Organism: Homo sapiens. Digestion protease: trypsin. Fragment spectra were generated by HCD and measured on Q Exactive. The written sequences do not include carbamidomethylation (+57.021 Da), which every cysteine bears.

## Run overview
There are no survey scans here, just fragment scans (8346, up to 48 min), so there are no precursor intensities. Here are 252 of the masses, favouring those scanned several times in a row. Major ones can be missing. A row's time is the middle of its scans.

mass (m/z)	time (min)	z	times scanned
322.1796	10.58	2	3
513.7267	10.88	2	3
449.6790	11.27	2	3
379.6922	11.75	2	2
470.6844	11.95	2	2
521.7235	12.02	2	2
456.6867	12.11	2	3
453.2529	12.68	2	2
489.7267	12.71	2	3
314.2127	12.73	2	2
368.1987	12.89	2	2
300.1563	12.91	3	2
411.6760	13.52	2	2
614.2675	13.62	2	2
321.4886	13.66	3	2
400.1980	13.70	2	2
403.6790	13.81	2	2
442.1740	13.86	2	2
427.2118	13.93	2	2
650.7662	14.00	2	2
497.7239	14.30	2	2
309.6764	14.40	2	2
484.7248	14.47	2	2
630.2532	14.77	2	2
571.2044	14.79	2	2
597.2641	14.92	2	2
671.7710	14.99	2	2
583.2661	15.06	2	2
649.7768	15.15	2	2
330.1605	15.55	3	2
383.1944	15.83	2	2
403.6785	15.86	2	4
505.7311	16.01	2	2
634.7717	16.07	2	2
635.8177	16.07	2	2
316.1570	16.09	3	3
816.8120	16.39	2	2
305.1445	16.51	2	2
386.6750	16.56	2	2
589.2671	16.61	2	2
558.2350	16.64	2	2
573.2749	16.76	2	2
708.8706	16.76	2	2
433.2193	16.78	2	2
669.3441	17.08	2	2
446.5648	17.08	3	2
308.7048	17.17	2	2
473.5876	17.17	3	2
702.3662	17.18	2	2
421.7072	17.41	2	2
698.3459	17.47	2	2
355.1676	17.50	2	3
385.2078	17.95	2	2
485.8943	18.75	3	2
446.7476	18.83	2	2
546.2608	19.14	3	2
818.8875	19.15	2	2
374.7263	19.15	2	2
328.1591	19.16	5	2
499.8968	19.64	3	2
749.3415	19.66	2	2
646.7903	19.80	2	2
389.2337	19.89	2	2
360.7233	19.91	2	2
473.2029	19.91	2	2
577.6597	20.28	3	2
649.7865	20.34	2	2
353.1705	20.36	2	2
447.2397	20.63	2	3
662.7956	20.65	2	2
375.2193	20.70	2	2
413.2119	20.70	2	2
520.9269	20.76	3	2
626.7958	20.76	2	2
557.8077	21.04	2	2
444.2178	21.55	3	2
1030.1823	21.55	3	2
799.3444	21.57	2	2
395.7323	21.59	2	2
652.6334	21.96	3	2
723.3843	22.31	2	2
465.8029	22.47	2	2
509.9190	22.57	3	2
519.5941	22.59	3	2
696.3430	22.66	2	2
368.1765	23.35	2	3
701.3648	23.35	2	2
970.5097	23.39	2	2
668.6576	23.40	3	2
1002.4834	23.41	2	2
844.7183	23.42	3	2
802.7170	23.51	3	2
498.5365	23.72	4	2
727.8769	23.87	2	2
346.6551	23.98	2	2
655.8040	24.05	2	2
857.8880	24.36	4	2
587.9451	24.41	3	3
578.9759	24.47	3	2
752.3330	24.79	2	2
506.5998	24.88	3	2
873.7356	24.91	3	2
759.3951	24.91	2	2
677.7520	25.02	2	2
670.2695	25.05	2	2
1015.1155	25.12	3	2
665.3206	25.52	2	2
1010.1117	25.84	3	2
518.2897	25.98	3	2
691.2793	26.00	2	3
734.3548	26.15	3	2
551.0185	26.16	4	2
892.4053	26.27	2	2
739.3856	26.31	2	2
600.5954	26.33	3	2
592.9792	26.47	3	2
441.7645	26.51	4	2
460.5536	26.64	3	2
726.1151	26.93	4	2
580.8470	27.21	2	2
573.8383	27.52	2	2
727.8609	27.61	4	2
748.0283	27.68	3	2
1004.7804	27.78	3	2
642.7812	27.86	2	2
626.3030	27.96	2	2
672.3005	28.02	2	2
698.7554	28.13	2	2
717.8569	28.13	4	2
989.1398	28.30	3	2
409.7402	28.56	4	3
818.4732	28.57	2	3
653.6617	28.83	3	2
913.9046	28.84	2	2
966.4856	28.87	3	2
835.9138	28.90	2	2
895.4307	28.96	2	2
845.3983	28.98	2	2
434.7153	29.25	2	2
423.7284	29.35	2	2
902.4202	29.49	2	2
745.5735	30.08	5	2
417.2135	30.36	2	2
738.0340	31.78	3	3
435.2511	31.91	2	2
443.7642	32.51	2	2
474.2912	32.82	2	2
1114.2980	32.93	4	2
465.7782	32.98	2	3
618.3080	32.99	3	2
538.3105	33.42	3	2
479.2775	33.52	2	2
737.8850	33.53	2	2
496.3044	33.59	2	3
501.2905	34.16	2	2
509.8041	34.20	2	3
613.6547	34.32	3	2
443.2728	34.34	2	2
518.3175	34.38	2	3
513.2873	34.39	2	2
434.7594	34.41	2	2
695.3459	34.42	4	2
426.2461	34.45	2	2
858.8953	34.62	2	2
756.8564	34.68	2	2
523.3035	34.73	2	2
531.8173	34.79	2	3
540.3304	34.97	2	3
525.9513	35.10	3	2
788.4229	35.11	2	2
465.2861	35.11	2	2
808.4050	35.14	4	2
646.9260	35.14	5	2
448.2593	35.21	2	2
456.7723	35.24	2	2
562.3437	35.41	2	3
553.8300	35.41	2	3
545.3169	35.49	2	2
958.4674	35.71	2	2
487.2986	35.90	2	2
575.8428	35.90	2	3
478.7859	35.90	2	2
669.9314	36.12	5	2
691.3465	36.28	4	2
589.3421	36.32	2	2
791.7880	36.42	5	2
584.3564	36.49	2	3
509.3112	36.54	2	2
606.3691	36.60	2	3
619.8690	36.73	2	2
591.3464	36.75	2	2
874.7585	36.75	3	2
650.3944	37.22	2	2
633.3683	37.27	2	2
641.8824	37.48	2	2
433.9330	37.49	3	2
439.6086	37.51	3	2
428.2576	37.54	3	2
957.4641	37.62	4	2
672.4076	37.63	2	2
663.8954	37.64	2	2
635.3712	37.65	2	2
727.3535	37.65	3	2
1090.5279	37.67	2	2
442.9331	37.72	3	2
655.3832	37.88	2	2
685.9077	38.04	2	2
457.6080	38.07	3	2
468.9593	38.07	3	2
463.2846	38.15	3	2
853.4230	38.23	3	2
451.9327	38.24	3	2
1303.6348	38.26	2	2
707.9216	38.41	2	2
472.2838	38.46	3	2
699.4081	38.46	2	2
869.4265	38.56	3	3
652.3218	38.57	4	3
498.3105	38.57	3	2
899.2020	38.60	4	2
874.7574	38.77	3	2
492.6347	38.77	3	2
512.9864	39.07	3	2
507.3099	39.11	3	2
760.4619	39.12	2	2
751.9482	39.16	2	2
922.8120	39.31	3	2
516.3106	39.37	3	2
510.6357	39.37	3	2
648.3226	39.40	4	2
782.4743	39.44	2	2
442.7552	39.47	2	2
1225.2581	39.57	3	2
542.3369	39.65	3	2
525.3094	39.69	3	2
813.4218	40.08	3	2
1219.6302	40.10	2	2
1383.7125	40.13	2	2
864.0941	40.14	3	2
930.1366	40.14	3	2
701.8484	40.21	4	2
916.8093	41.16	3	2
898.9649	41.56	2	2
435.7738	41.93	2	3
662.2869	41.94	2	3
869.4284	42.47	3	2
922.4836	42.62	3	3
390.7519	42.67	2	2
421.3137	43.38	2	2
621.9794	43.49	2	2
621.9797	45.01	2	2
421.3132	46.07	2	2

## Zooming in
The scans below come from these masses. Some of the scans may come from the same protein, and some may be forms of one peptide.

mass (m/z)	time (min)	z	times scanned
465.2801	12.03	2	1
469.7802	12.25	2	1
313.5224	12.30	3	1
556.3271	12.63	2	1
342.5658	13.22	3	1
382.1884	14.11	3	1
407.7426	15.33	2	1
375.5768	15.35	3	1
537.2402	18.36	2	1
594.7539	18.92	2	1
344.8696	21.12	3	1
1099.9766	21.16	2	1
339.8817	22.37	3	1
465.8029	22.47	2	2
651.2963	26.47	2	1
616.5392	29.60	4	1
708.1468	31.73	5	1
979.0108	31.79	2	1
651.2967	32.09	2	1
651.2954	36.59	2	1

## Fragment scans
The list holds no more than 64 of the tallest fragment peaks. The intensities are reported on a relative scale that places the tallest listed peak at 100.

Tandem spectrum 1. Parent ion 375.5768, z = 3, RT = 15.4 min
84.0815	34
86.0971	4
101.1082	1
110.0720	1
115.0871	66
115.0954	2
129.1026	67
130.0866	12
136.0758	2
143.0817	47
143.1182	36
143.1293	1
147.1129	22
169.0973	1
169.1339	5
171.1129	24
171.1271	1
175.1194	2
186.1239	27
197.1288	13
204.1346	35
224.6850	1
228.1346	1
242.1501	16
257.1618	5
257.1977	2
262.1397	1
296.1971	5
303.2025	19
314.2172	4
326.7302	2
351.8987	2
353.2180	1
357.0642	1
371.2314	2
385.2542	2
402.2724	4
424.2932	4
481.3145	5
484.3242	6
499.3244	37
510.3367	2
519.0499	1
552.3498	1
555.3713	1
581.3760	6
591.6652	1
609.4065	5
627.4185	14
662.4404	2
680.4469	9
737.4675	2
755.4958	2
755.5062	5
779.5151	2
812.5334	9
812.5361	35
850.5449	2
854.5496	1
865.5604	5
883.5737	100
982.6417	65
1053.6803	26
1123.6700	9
Assigned peaks: 147.1129 = y1 +K, 204.1346 = y2 +G, 303.2025 = y3 +V, 402.2724 = y4 +V, 499.3244 = y5 +P, 627.4185 = y6 +K, 314.2172 = y6 2+, 812.5361 = y8 +GK, 883.5737 = y9 +A, 982.6417 = y10 +V, 1053.6803 = y11 +A, 351.8987 = y11 3+, 143.0817 = b2 +AA, 242.1501 = b3 +V, 129.1026 = y1-H2O, 130.0866 = y1-NH3, 186.1239 = y2-H2O, 115.0871 = a2, 143.1182 = int AV-CO, 169.1339 = int PV-CO, 171.1129 = int AV, 197.1288 = int PV, 228.1346 = int VAG, 257.1618 = int AGK, 257.1977 = int KK, 296.1971 = int PVV, 353.2180 = int PVVG, 385.2542 = int AGKK, 424.2932 = int KPVV, 84.0815 = imm(K-NH3), 101.1082 = imm(K)
Best hit: AAVAGKKPVVGK
Match confidence: confident, 99%
Alternative assignments: n/a
From: Large ribosomal subunit protein uL4 (RPL4, P36578)

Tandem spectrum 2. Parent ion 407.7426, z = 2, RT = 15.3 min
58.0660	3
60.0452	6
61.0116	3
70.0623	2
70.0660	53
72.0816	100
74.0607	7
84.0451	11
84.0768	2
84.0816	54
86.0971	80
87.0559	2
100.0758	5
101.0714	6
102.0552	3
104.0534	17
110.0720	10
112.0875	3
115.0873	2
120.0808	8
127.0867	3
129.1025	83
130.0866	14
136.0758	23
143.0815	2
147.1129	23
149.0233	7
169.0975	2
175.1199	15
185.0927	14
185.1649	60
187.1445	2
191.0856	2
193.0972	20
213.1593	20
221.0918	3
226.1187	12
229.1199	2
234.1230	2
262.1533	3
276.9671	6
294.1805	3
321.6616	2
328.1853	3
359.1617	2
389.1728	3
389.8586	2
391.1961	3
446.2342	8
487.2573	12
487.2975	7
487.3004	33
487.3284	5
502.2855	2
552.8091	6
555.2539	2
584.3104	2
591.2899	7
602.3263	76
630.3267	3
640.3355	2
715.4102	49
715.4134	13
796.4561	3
Assigned peaks: 175.1199 = y1 +R, 262.1533 = y2 +S, 487.2975 = y4 +KP, 602.3263 = y5 +D, 715.4102 = y6 +L, 213.1593 = b2 +VL, 328.1853 = b3 +D, 584.3104 = y5-H2O, 185.1649 = a2, 185.0927 = int PS, 229.1199 = int LD, 60.0452 = imm(S), 70.0660 = imm(P), 72.0816 = imm(V), 84.0816 = imm(K-NH3), 86.0971 = imm(L/I), 112.0875 = imm(R-NH3)
Best hit: VLDKPSR
Match confidence: tentative, 40%
Alternative assignments: n/a
From: Periphilin-1 (PPHLN1, Q8NEY8), if the peptide is right

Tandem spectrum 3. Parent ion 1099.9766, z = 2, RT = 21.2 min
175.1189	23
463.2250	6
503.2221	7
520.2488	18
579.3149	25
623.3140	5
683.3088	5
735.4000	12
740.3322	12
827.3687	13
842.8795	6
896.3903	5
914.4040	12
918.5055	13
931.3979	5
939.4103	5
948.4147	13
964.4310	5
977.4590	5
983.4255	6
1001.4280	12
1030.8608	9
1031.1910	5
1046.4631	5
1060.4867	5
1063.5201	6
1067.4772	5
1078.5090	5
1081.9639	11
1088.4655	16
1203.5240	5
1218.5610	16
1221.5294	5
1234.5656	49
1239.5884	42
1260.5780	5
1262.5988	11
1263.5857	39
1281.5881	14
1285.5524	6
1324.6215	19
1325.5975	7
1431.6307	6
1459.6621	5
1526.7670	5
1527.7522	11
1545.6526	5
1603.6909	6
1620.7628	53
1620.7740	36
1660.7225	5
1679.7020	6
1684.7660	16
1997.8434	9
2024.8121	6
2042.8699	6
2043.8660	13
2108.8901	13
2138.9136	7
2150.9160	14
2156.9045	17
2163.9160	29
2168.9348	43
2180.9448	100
Assigned peaks: 175.1189 = y1 +R, 463.2250 = y5, 520.2488 = y6 +G, 683.3088 = y7 +Y, 740.3322 = y8 +G, 827.3687 = y9 +S, 914.4040 = y10 +S, 1001.4280 = y11 +S, 1088.4655 = y12 +S, 939.4103 = y22 2+, 964.4310 = b12, 1285.5524 = b15 +FSS, 1679.7020 = b19, 2024.8121 = b24, 503.2221 = y6-NH3, 896.3903 = y10-H2O, 983.4255 = y11-H2O, 1431.6307 = y15-NH3, 1545.6526 = y17-NH3
Best hit: FSSSGGGGGGGRFSSSSGYGGGSSR
Match confidence: fairly confident, 90%
Alternative assignments: n/a
From: Keratin, type I cytoskeletal 9 (KRT9, P35527) (or a close relative)

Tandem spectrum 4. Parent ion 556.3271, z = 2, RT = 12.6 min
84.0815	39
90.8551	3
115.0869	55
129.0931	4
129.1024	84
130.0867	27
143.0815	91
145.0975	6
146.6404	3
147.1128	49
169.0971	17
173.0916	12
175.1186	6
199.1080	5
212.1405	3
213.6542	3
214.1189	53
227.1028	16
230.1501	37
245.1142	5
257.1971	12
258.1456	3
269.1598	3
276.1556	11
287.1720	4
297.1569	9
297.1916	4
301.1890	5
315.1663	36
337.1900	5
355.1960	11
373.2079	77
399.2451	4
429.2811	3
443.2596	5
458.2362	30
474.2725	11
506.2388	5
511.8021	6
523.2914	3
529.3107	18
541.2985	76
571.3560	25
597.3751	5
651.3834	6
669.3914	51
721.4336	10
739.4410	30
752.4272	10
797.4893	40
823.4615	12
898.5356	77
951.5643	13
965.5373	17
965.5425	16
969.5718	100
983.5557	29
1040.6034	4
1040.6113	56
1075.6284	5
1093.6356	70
Assigned peaks: 147.1128 = y1 +K, 276.1556 = y2 +E, 373.2079 = y3 +P, 541.2985 = y5 +PA, 669.3914 = y6 +K, 797.4893 = y7 +K, 399.2451 = y7 2+, 898.5356 = y8 +T, 969.5718 = y9 +A, 1040.6113 = y10 +A, 143.0815 = b2 +AA, 214.1189 = b3 +A, 315.1663 = b4 +T, 443.2596 = b5 +K, 571.3560 = b6 +K, 739.4410 = b8 +PA, 965.5425 = b10 +PE, 129.1024 = y1-H2O, 130.0867 = y1-NH3, 258.1456 = y2-H2O, 355.1960 = y3-H2O, 523.2914 = y5-H2O, 951.5643 = y9-H2O, 511.8021 = y10-H2O 2+, 297.1569 = b4-H2O, 651.3834 = b7-NH3, 721.4336 = b8-H2O, 474.2725 = b10-H2O 2+, 115.0869 = a2, 287.1720 = a4, 145.0975 = int AT-CO, 169.0971 = int PA, 173.0916 = int AT, 199.1080 = int PE-CO, 212.1405 = int TK-H2O, 227.1028 = int PE, 230.1501 = int TK, 257.1971 = int KK, 297.1916 = int KPA, 301.1890 = int ATK, 429.2811 = int ATKK, 84.0815 = imm(K-NH3)
Best hit: AAATKKPAPEK
Match confidence: confident, 99%
Alternative assignments: n/a
From: Large ribosomal subunit protein uL4 (RPL4, P36578)

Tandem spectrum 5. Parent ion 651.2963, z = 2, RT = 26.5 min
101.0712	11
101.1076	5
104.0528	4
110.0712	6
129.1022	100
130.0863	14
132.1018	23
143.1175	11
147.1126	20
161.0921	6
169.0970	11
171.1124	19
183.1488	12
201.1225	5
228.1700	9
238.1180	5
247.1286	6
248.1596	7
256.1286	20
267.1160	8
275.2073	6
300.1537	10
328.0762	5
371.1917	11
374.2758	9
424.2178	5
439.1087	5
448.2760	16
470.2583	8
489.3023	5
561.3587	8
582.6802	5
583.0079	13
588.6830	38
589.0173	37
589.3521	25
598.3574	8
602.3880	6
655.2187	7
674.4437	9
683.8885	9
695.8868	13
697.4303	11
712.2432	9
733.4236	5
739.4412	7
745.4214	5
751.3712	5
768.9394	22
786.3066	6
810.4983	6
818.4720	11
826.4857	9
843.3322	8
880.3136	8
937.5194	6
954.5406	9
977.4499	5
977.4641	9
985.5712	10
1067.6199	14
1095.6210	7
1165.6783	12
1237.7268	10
Assigned peaks: 132.1018 = y1 +L, 247.1286 = y2 +D, 371.1917 = b4, 786.3066 = y7-NH3, 843.3322 = y8-NH3, 169.0970 = b2-H2O, 256.1286 = b3-H2O, 424.2178 = b5-H2O
Best hit: VSSPAGPTEDNDL
Match confidence: fairly confident, 85%
Alternative assignments: n/a
From: Partner and localizer of BRCA2 (PALB2, Q86YC2)

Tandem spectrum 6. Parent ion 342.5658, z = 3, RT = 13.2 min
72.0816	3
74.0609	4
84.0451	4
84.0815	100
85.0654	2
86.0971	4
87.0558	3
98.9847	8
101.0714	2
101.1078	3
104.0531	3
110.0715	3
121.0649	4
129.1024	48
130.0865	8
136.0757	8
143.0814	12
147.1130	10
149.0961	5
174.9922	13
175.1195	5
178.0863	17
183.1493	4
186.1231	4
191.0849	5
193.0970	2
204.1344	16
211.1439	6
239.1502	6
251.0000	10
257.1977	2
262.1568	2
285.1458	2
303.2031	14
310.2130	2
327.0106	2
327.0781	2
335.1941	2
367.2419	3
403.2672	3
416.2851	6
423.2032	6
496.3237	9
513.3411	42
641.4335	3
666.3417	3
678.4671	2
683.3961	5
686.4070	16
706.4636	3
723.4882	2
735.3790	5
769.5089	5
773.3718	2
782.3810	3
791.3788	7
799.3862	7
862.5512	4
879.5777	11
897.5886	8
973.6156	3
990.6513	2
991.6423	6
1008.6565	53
Assigned peaks: 147.1130 = y1 +K, 74.0609 = y1 2+, 204.1344 = y2 +G, 303.2031 = y3 +V, 416.2851 = y4 +L, 641.4335 = y6 +KP, 897.5886 = y8 +QK, 723.4882 = b6, 879.5777 = b8 +VG, 129.1024 = y1-H2O, 130.0865 = y1-NH3, 186.1231 = y2-H2O, 239.1502 = b2-H2O, 367.2419 = b3-H2O, 496.3237 = b4-NH3, 706.4636 = b6-NH3, 403.2672 = b7-NH3 2+, 862.5512 = b8-NH3, 101.1078 = a1, 310.2130 = int PLV, 72.0816 = imm(V), 84.0451 = imm(Q-NH3), 84.0815 = imm(K-NH3), 86.0971 = imm(L/I), 101.0714 = imm(Q)
Best hit: KQKKPLVGK
Match confidence: confident, 99%
Alternative assignments: n/a
From: Large ribosomal subunit protein uL4 (RPL4, P36578)

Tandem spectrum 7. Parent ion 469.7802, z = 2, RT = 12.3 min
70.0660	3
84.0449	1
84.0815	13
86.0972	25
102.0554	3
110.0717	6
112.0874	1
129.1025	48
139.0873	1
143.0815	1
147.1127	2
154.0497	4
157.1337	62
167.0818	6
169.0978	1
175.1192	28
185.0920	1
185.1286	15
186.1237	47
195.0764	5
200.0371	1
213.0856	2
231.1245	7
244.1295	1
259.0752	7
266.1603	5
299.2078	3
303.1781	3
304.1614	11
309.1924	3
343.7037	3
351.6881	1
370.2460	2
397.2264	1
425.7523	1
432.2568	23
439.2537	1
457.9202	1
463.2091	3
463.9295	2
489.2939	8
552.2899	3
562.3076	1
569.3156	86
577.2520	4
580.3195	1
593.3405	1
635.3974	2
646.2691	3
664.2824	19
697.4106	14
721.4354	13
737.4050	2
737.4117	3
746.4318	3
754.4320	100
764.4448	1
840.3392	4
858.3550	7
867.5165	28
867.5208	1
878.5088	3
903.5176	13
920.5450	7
Assigned peaks: 175.1192 = y1 +R, 304.1614 = y2 +E, 432.2568 = y3 +K, 569.3156 = y4 +H, 697.4106 = y5 +K, 754.4320 = y6 +G, 867.5165 = y7 +L, 185.1286 = b2 +AL, 370.2460 = b4 +GK, 635.3974 = b6 +HK, 764.4448 = b7 +E, 552.2899 = y4-NH3, 737.4050 = y6-NH3, 425.7523 = y7-NH3 2+, 489.2939 = b5-H2O, 746.4318 = b7-H2O, 157.1337 = a2, 186.1237 = int GK, 266.1603 = int KH, 299.2078 = int LGK, 84.0449 = imm(E-H2O), 84.0815 = imm(K-NH3), 86.0972 = imm(L/I), 102.0554 = imm(E), 110.0717 = imm(H), 112.0874 = imm(R-NH3)
Best hit: ALGKHKER
Match confidence: confident, 99%
Alternative assignments: n/a
From: Heterogeneous nuclear ribonucleoprotein F (HNRNPF, P52597) (or a close relative)

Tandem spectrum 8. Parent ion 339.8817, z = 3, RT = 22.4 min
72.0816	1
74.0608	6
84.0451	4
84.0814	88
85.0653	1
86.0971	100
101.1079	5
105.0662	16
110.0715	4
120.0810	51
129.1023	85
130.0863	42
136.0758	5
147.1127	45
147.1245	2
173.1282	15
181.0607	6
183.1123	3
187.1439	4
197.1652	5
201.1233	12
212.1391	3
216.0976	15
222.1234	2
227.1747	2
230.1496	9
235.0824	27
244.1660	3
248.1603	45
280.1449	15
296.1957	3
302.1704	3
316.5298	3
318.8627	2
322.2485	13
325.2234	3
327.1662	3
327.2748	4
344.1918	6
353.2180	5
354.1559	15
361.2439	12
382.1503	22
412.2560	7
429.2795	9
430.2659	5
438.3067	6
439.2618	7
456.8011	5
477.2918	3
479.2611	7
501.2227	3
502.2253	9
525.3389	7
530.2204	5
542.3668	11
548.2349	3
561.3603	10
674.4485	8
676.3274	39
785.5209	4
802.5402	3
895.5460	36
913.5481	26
Assigned peaks: 147.1127 = y1 +K, 74.0608 = y1 2+, 248.1603 = y2 +T, 361.2439 = y3 +L, 561.3603 = y5 +LS, 674.4485 = y6 +L, 802.5402 = y7 +K, 216.0976 = b2 +SQ, 344.1918 = b3 +K, 129.1023 = y1-H2O, 130.0863 = y1-NH3, 230.1496 = y2-H2O, 430.2659 = y4-H2O, 456.8011 = y8-H2O 2+, 327.1662 = b3-NH3, 439.2618 = b4-H2O, 302.1704 = int SLT, 84.0451 = imm(Q-NH3), 84.0814 = imm(K-NH3), 86.0971 = imm(L/I), 101.1079 = imm(K)
Best hit: SQKLLSLTK
Match confidence: confident, 99%
Alternative assignments: n/a
From: Partner and localizer of BRCA2 (PALB2, Q86YC2)

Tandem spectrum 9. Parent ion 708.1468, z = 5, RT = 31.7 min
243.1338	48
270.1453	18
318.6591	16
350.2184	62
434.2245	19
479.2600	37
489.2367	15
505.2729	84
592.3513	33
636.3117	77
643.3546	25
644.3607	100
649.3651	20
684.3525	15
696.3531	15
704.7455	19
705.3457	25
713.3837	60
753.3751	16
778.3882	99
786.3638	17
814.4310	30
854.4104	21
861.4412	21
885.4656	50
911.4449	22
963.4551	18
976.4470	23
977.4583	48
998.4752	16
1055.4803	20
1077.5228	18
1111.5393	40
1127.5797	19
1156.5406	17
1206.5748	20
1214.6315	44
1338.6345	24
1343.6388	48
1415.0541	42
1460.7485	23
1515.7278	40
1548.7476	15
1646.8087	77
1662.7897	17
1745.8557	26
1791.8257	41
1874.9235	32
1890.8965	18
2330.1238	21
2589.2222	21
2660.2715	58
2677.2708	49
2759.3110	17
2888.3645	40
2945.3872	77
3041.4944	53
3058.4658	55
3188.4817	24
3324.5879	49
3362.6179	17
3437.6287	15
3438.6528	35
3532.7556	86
Assigned peaks: 505.2729 = y4, 636.3117 = y5 +M, 318.6591 = y5 2+, 778.3882 = y7 +AA, 1077.5228 = y10 +EAV, 1206.5748 = y11 +E, 1343.6388 = y12 +H, 1515.7278 = y14 +AT, 1662.7897 = y15 +F, 1791.8257 = y16 +E, 1890.8965 = y17 +V, 1338.6345 = y25 2+, 2888.3645 = y27 +PD, 963.4551 = y27 3+, 2945.3872 = y28 +G, 3058.4658 = y29 +I, 3437.6287 = y32 +HIE, 350.2184 = b3 +VHI, 479.2600 = b4 +E, 592.3513 = b5 +I, 649.3651 = b6 +G, 861.4412 = b8 +PD, 1460.7485 = b14, 1646.8087 = b16 +AD, 1874.9235 = b18 +VE, 2589.2222 = b24, 2660.2715 = b25 +A, 2759.3110 = b26 +V, 3362.6179 = b32, 704.7455 = parent-NH3 5+, 243.1338 = int IE, 3438.6528 = y32 M+1
Best hit: VHIEIGPDGRVTGEADVEFATHEEAVAAMSKDR
Match confidence: confident, 99%
Alternative assignments: n/a
From: Heterogeneous nuclear ribonucleoprotein F (HNRNPF, P52597)

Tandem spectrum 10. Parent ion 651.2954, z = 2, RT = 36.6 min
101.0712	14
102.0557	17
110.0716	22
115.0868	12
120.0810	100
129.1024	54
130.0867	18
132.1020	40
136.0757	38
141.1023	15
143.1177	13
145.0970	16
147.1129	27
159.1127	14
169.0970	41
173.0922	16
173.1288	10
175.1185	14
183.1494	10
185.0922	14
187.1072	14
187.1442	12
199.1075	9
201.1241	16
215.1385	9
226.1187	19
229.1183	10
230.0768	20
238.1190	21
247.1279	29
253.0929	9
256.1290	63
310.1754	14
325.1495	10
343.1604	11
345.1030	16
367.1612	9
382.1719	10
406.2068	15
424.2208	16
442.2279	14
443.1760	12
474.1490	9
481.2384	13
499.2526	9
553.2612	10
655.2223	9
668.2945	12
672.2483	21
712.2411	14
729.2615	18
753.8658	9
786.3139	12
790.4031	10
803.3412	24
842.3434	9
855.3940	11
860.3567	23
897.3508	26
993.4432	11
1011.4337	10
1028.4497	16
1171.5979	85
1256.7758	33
Assigned peaks: 132.1020 = y1 +L, 247.1279 = y2 +D, 803.3412 = y7, 860.3567 = y8 +G, 1028.4497 = y10 +PA, 187.1072 = b2 +VS, 442.2279 = b5 +SPA, 499.2526 = b6 +G, 229.1183 = y2-H2O, 343.1604 = y3-H2O, 786.3139 = y7-NH3, 842.3434 = y8-H2O, 1011.4337 = y10-NH3, 169.0970 = b2-H2O, 256.1290 = b3-H2O, 424.2208 = b5-H2O, 481.2384 = b6-H2O, 159.1127 = a2, 226.1187 = int PAG, 345.1030 = int DND, 443.1760 = int PTED, 474.1490 = int EDND, 553.2612 = int PAGPTE, 672.2483 = int PTEDND, 102.0557 = imm(E)
Best hit: VSSPAGPTEDNDL
Match confidence: confident, 99%
Alternative assignments: n/a
From: Partner and localizer of BRCA2 (PALB2, Q86YC2)

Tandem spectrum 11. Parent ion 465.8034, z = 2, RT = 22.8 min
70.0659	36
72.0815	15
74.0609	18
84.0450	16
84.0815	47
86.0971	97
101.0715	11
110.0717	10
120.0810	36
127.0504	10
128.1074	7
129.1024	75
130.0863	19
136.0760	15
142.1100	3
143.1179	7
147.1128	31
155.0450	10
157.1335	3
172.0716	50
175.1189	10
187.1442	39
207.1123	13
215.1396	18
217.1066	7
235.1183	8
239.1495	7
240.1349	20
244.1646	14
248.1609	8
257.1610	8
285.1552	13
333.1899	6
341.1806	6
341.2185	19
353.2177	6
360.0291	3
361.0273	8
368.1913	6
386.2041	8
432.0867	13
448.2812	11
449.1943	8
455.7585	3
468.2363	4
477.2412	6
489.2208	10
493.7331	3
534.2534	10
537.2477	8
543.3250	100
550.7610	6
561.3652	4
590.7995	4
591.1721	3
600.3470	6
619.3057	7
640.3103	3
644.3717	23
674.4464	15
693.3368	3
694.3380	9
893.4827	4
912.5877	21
Compared with scan 8, this peptide measures about 87.03 Da lighter. Recurring here: scan 8's y1, y2, y5 and y6. Shifted by that mass: that scan's b3 to 257.1610 (b2 here).
Assigned peaks: 147.1128 = y1 +K, 248.1609 = y2 +T, 448.2812 = y4 +SL, 561.3652 = y5 +L, 674.4464 = y6 +L, 257.1610 = b2 +QK, 129.1024 = y1-H2O, 130.0863 = y1-NH3, 239.1495 = b2-H2O, 240.1349 = b2-NH3, 353.2177 = b3-NH3, 101.0715 = a1, 74.0609 = imm(T), 84.0450 = imm(Q-NH3), 84.0815 = imm(K-NH3), 86.0971 = imm(L/I)
Best hit: QKLLSLTK
Match confidence: confident, 99%
Alternative assignments: n/a
From: Partner and localizer of BRCA2 (PALB2, Q86YC2)

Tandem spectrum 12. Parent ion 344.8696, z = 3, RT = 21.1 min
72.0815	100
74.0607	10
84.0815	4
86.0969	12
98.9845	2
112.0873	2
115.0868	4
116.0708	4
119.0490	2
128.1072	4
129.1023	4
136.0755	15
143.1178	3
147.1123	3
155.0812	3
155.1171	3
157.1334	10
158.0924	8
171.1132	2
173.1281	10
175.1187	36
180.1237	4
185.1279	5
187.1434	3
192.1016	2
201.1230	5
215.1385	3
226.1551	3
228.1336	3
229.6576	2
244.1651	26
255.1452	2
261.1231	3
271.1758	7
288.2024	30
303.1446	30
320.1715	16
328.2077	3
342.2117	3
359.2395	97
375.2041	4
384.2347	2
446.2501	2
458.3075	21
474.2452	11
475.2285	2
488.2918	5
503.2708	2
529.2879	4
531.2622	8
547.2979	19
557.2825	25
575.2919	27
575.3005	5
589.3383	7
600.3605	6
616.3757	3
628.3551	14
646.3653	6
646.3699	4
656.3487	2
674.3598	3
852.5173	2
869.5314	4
Assigned peaks: 175.1187 = y1 +R, 288.2024 = y2 +L, 359.2395 = y3 +A, 180.1237 = y3 2+, 458.3075 = y4 +V, 229.6576 = y4 2+, 616.3757 = y6 +GT, 869.5314 = y8 +RP, 320.1715 = b2 +YR, 474.2452 = b4 +PG, 575.2919 = b5 +T, 674.3598 = b6 +V, 158.0924 = y1-NH3, 271.1758 = y2-NH3, 342.2117 = y3-NH3, 303.1446 = b2-NH3, 557.2825 = b5-H2O, 656.3487 = b6-H2O, 446.2501 = a4, 547.2979 = a5, 646.3653 = a6, 143.1178 = int VA-CO, 155.0812 = int PG, 157.1334 = int AL-CO, 171.1132 = int VA, 173.1281 = int TV-CO, 185.1279 = int AL, 201.1230 = int TV, 72.0815 = imm(V), 74.0607 = imm(T), 86.0969 = imm(L/I), 112.0873 = imm(R-NH3), 136.0755 = imm(Y)
Best hit: YRPGTVALR
Match confidence: confident, 99%
Alternative assignments: n/a
From: Histone H3.3 (H3-3A, P84243) (or a close relative)

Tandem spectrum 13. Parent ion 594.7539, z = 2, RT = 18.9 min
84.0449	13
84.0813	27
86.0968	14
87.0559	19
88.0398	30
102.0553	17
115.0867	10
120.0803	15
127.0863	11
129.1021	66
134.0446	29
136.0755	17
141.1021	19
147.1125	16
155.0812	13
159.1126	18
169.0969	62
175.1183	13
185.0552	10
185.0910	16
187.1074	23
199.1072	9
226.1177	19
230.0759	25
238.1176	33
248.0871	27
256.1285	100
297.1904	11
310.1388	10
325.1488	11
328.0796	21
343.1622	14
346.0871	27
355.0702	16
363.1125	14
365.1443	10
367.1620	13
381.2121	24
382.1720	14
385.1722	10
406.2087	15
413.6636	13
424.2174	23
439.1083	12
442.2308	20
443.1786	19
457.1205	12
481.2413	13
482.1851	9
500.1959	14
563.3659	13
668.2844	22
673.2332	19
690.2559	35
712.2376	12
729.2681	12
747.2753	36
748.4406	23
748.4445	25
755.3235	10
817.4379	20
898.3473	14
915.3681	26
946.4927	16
Compared with scan 10, this peptide measures about 113.08 Da lighter. Recurring here: scan 10's b2 and b5. Moved by the same mass: scan 10's y2 to 134.0446 (y1 here), y7 to 690.2559 (y6 here), y8 to 747.2753 (y7 here), y10 to 915.3681 (y9 here).
Assigned peaks: 134.0446 = y1 +D, 248.0871 = y2 +N, 363.1125 = y3 +D, 690.2559 = y6 +PTE, 747.2753 = y7 +G, 915.3681 = y9 +PA, 187.1074 = b2 +VS, 442.2308 = b5 +SPA, 230.0759 = y2-H2O, 346.0871 = y3-NH3, 673.2332 = y6-NH3, 729.2681 = y7-H2O, 898.3473 = y9-NH3, 169.0969 = b2-H2O, 256.1285 = b3-H2O, 424.2174 = b5-H2O, 481.2413 = b6-H2O, 159.1126 = a2, 127.0863 = int GP-CO, 155.0812 = int GP, 185.0910 = int SP, 199.1072 = int PT, 226.1177 = int PAG, 343.1622 = int SSPA, 385.1722 = int GPTE, 443.1786 = int PTED, 84.0449 = imm(E-H2O), 87.0559 = imm(N), 88.0398 = imm(D), 102.0553 = imm(E)
Best hit: VSSPAGPTEDND
Match confidence: confident, 99%
Alternative assignments: n/a
From: Partner and localizer of BRCA2 (PALB2, Q86YC2)

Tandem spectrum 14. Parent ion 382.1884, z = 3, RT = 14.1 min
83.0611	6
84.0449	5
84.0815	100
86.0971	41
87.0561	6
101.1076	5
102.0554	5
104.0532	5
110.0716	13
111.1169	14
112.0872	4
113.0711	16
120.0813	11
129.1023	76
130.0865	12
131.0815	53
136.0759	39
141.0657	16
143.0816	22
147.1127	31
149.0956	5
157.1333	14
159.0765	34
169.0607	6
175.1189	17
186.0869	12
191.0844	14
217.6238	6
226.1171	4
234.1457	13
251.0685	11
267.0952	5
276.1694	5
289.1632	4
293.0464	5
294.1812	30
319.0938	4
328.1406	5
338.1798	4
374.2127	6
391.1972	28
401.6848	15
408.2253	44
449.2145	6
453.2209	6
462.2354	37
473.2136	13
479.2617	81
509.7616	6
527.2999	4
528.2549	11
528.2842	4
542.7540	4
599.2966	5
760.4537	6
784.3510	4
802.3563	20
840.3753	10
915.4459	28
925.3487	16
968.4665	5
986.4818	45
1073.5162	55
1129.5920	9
Assigned peaks: 147.1127 = y1 +K, 234.1457 = y2 +S, 527.2999 = y4 +RH, 802.3563 = y6 +CD, 401.6848 = y6 2+, 915.4459 = y7 +L, 986.4818 = y8 +A, 1073.5162 = y9 +S, 159.0765 = b2 +AS, 129.1023 = y1-H2O, 130.0865 = y1-NH3, 784.3510 = y6-H2O, 968.4665 = y8-H2O, 528.2549 = y9-H2O 2+, 141.0657 = b2-H2O, 131.0815 = a2, 84.0815 = imm(K-NH3), 86.0971 = imm(L/I), 101.1076 = imm(K), 110.0716 = imm(H), 112.0872 = imm(R-NH3)
Best hit: ASALCDRHSK
Match confidence: confident, 99%
Alternative assignments: n/a
From: Serine/threonine-protein phosphatase 2A 55 kDa regulatory subunit B alpha isoform (PPP2R2A, P63151)

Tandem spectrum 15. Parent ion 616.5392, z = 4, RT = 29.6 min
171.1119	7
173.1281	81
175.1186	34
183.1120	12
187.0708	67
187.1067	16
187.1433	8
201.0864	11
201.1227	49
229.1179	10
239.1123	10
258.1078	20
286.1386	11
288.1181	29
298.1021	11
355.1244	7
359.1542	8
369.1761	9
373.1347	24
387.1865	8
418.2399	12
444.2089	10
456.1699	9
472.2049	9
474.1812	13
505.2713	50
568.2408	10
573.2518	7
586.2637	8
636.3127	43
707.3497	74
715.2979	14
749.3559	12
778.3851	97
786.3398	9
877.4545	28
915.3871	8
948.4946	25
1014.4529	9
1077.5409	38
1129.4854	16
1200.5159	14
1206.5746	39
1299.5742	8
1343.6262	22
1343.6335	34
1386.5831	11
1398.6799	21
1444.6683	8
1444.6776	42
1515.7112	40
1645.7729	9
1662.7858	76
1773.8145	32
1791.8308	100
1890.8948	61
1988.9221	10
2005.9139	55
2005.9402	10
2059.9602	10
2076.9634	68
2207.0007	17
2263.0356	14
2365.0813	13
Compared with scan 9, the neutral mass is about 1073.57 Da lighter. Recurring here: scan 9's y7, y10, y11, y12, y14, y15, y16 and y17. Moved by the same mass: that scan's b14 to 387.1865 (b4 here), b16 to 573.2518 (b6 here).
Assigned peaks: 175.1186 = y1 +R, 418.2399 = y3 +KD, 505.2713 = y4 +S, 636.3127 = y5 +M, 707.3497 = y6 +A, 778.3851 = y7 +A, 877.4545 = y8 +V, 948.4946 = y9 +A, 1077.5409 = y10 +E, 1206.5746 = y11 +E, 1343.6335 = y12 +H, 1444.6776 = y13 +T, 1515.7112 = y14 +A, 1662.7858 = y15 +F, 1791.8308 = y16 +E, 1890.8948 = y17 +V, 2005.9402 = y18 +D, 2076.9634 = y19 +A, 2263.0356 = y21 +GE, 201.1227 = b2 +VT, 387.1865 = b4 +GE, 573.2518 = b6 +AD, 749.3559 = y14-H2O 2+, 1645.7729 = y15-NH3, 1773.8145 = y16-H2O, 183.1120 = b2-H2O, 369.1761 = b4-H2O, 1014.4529 = b20-H2O 2+, 173.1281 = a2, 171.1119 = int AV, 187.0708 = int GE, 201.0864 = int EA, 229.1179 = int VE, 239.1123 = int TH, 258.1078 = int GEA, 286.1386 = int ADV, 288.1181 = int TGE, 359.1542 = int TGEA, 373.1347 = int GEAD
Best hit: VTGEADVEFATHEEAVAAMSKDR
Match confidence: confident, 99%
Alternative assignments: n/a
From: Heterogeneous nuclear ribonucleoprotein F (HNRNPF, P52597)

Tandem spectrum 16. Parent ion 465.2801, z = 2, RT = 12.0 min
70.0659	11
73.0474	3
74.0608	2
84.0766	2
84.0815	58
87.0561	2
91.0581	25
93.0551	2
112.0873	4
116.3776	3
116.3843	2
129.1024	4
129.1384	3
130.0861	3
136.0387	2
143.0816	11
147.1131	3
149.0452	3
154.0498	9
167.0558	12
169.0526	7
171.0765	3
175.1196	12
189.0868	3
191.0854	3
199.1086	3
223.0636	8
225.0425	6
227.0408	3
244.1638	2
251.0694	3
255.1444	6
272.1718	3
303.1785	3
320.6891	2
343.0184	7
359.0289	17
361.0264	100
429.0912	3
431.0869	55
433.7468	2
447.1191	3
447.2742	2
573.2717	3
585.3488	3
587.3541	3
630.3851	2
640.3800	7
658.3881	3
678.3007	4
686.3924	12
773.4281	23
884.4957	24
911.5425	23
Assigned peaks: 175.1196 = y1 +R, 272.1718 = y2 +P, 585.3488 = y6, 686.3924 = y7 +T, 773.4281 = y8 +S, 244.1638 = b2 +(me2)-KS, 587.3541 = b6, 658.3881 = b7 +A, 255.1444 = y2-NH3, 640.3800 = b7-H2O, 320.6891 = b7-H2O 2+, 129.1384 = a1, 70.0659 = imm(P), 74.0608 = imm(T), 84.0815 = imm(K-NH3), 112.0873 = imm(R-NH3)
Best hit: (me2)-KSTGGKAPR
Match confidence: fairly confident, 85%
Alternative assignments: n/a
From: Histone H3.3 (H3-3A, P84243) (or a close relative)

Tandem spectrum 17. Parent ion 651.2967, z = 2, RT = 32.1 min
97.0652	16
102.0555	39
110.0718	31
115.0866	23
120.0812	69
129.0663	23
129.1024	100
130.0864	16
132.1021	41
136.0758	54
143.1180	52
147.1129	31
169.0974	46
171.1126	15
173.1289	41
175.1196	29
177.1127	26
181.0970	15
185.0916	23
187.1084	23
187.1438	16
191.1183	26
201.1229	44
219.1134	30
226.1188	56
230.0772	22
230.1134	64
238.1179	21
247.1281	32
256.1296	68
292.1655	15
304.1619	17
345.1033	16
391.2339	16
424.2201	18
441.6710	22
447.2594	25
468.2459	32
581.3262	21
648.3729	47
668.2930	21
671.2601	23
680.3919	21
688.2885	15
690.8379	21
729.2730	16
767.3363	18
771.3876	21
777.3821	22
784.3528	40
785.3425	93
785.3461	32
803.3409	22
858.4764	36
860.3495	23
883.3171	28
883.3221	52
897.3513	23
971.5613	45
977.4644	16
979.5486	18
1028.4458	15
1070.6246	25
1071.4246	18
Assigned peaks: nothing assigned
Best hit: unassigned

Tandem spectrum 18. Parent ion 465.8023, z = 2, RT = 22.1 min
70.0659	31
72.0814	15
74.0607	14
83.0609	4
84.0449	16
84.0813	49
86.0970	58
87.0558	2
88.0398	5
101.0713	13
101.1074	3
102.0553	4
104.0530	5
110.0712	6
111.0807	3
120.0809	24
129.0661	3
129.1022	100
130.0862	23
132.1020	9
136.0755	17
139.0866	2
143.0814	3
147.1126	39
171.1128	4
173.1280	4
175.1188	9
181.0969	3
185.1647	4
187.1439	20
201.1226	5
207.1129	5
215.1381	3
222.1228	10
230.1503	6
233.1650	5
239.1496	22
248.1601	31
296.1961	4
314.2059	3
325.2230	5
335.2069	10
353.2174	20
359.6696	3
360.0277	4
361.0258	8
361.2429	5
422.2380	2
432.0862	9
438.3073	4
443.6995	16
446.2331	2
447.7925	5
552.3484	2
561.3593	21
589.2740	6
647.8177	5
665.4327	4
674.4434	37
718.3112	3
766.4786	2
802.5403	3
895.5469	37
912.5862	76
The same precursor as scan 11. The peaks in common include scan 11's y1, y2, y5 and y6.
Assigned peaks: 147.1126 = y1 +K, 248.1601 = y2 +T, 361.2429 = y3 +L, 561.3593 = y5 +LS, 674.4434 = y6 +L, 802.5403 = y7 +K, 129.1022 = y1-H2O, 130.0862 = y1-NH3, 230.1503 = y2-H2O, 239.1496 = b2-H2O, 353.2174 = b3-NH3, 233.1650 = b4-H2O 2+, 552.3484 = b5-H2O, 665.4327 = b6-H2O, 766.4786 = b7-H2O, 101.0713 = a1, 296.1961 = int LLS-H2O, 314.2059 = int LLS, 74.0607 = imm(T), 84.0449 = imm(Q-NH3), 84.0813 = imm(K-NH3), 86.0970 = imm(L/I), 101.1074 = imm(K)
Best hit: QKLLSLTK
Match confidence: confident, 99%
Alternative assignments: n/a
From: Partner and localizer of BRCA2 (PALB2, Q86YC2)

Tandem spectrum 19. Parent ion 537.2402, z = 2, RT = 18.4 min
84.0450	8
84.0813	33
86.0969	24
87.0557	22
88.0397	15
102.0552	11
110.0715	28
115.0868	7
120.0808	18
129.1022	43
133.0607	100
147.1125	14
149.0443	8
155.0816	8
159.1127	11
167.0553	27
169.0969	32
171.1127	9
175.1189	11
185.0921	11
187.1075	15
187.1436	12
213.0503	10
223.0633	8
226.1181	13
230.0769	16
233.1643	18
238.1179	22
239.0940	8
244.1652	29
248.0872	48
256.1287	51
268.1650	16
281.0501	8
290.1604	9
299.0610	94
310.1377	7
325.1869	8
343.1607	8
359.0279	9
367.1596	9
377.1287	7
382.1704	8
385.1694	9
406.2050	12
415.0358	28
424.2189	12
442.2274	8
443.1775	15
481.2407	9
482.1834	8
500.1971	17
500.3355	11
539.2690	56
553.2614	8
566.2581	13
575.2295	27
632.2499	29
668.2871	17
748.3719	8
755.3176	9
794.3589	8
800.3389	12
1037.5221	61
Compared with scan 13, the neutral mass is about 115.03 Da lighter. Recurring here: that scan's b2 and b5. Moved by the same mass: that scan's y2 to 133.0607 (y1 here), y3 to 248.0872 (y2 here), y6 to 575.2295 (y5 here), y7 to 632.2499 (y6 here), y9 to 800.3389 (y8 here).
Assigned peaks: 133.0607 = y1 +N, 248.0872 = y2 +D, 377.1287 = y3 +E, 575.2295 = y5 +PT, 632.2499 = y6 +G, 800.3389 = y8 +PA, 187.1075 = b2 +VS, 442.2274 = b5 +SPA, 230.0769 = y2-H2O, 169.0969 = b2-H2O, 256.1287 = b3-H2O, 424.2189 = b5-H2O, 481.2407 = b6-H2O, 159.1127 = a2, 226.1181 = int PAG, 343.1607 = int SSPA, 385.1694 = int GPTE, 443.1775 = int PTED, 553.2614 = int PAGPTE, 84.0450 = imm(E-H2O), 87.0557 = imm(N), 88.0397 = imm(D), 102.0552 = imm(E)
Best hit: VSSPAGPTEDN
Match confidence: confident, 99%
Alternative assignments: n/a
From: Partner and localizer of BRCA2 (PALB2, Q86YC2)

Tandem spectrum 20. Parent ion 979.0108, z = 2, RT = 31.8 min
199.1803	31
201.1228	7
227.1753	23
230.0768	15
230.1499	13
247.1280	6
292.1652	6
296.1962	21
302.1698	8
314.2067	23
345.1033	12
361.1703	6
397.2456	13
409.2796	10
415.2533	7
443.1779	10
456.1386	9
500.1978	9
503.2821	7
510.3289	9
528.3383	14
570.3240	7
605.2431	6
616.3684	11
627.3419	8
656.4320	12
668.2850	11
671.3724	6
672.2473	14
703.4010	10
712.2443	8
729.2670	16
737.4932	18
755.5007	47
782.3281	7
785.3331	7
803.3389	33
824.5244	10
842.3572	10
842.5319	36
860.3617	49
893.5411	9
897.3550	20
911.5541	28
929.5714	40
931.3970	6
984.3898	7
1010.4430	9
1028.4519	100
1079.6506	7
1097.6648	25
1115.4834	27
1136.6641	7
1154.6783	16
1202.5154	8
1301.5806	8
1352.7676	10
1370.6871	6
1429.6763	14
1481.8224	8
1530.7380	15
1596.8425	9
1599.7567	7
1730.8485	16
Against scan 10, the neutral mass is about 655.43 Da heavier. Recurring here: that scan's y2, y7, y8 and y10. Shifted by that mass: scan 10's b2 to 842.5319 (b8 here), b5 to 1097.6648 (b11 here), b6 to 1154.6783 (b12 here).
Assigned peaks: 247.1280 = y2 +DL, 361.1703 = y3 +N, 605.2431 = y5 +ED, 803.3389 = y7 +PT, 860.3617 = y8 +G, 931.3970 = y9 +A, 1028.4519 = y10 +P, 1115.4834 = y11 +S, 1202.5154 = y12 +S, 1301.5806 = y13 +V, 1429.6763 = y14 +K, 1530.7380 = y15 +T, 1730.8485 = y17 +SL, 227.1753 = b2 +LL, 314.2067 = b3 +S, 528.3383 = b5 +LT, 656.4320 = b6 +K, 755.5007 = b7 +V, 842.5319 = b8 +S, 929.5714 = b9 +S, 1097.6648 = b11 +PA, 1154.6783 = b12 +G, 1352.7676 = b14 +PT, 1481.8224 = b15 +E, 1596.8425 = b16 +D, 785.3331 = y7-H2O, 842.3572 = y8-H2O, 1010.4430 = y10-H2O, 296.1962 = b3-H2O, 409.2796 = b4-H2O, 510.3289 = b5-H2O, 737.4932 = b7-H2O, 824.5244 = b8-H2O, 911.5541 = b9-H2O, 1079.6506 = b11-H2O, 1136.6641 = b12-H2O, 199.1803 = a2, 201.1228 = int LS, 230.0768 = int DN, 230.1499 = int TK, 302.1698 = int SLT, 345.1033 = int DND, 415.2533 = int LSLT, 443.1779 = int PTED, 672.2473 = int PTEDND
Best hit: LLSLTKVSSPAGPTEDNDL
Match confidence: confident, 99%
Alternative assignments: n/a
From: Partner and localizer of BRCA2 (PALB2, Q86YC2)

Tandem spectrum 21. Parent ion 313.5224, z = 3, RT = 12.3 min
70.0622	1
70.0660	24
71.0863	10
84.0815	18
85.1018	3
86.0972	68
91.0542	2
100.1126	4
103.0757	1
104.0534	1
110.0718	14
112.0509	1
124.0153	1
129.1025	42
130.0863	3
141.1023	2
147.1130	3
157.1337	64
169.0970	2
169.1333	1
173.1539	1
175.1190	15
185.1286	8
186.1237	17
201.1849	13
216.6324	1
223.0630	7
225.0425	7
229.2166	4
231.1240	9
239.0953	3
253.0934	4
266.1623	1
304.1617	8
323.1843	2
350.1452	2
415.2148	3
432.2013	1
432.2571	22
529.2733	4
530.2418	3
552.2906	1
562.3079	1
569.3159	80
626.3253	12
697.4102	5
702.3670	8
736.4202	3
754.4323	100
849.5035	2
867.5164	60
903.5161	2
Same neutral mass as scan 7, at another charge and at about the same time. Shared peaks include scan 7's b2, y1, y2, y3, y4, y5, y6 and y7.
Assigned peaks: 175.1190 = y1 +R, 304.1617 = y2 +E, 432.2571 = y3 +K, 216.6324 = y3 2+, 569.3159 = y4 +H, 697.4102 = y5 +K, 754.4323 = y6 +G, 867.5164 = y7 +L, 185.1286 = b2 +AL, 552.2906 = y4-NH3, 736.4202 = y6-H2O, 849.5035 = y7-H2O, 157.1337 = a2, 186.1237 = int GK, 266.1623 = int KH, 323.1843 = int GKH, 84.0815 = imm(K-NH3), 86.0972 = imm(L/I), 110.0718 = imm(H)
Best hit: ALGKHKER
Match confidence: confident, 99%
Alternative assignments: n/a
From: Heterogeneous nuclear ribonucleoprotein F (HNRNPF, P52597) (or a close relative)

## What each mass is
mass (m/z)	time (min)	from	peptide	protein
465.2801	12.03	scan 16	(me2)-KSTGGKAPR	H3-3A (or a close relative)
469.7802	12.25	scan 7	ALGKHKER	HNRNPF (or a close relative)
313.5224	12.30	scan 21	ALGKHKER	HNRNPF (or a close relative)
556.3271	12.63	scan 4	AAATKKPAPEK	RPL4
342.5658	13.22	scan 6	KQKKPLVGK	RPL4
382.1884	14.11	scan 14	ASALCDRHSK	PPP2R2A
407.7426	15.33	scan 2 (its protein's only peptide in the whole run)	VLDKPSR (only a guess)	PPHLN1, if the peptide is right (rests on one peptide)
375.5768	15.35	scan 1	AAVAGKKPVVGK	RPL4
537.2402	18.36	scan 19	VSSPAGPTEDN	PALB2
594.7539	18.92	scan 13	VSSPAGPTEDND	PALB2
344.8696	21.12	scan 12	YRPGTVALR	H3-3A (or a close relative)
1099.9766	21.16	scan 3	FSSSGGGGGGGRFSSSSGYGGGSSR	KRT9 (or a close relative)
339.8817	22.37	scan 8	SQKLLSLTK	PALB2
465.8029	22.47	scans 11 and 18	QKLLSLTK	PALB2
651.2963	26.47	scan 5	VSSPAGPTEDNDL	PALB2
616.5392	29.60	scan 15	VTGEADVEFATHEEAVAAMSKDR	HNRNPF
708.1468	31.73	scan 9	VHIEIGPDGRVTGEADVEFATHEEAVAAMSKDR	HNRNPF
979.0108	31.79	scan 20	LLSLTKVSSPAGPTEDNDL	PALB2
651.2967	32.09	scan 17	not assigned	-
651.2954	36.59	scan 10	VSSPAGPTEDNDL	PALB2

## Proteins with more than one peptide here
- Scans 1, 4 and 6: 3 peptides of Large ribosomal subunit protein uL4 (RPL4, P36578). These scans cover residues 369-380, 391-399 and 401-411 of its 427 residues.
- Scans 5, 8, 10, 11, 13, 18, 19 and 20: 6 peptides of Partner and localizer of BRCA2 (PALB2, Q86YC2). These scans cover residues 478-499 of its 1186 residues.
- Scans 7, 9, 15 and 21: 3 peptides of Heterogeneous nuclear ribonucleoprotein F (HNRNPF, P52597). These scans cover residues 168-175 and 317-349 of its 415 residues. 1 of the peptides could also come from a close relative.
- Scans 12 and 16: 2 peptides of Histone H3.3 (H3-3A, P84243). These scans cover residues 10-18 and 42-50 of its 136 residues. Each could also come from a close relative.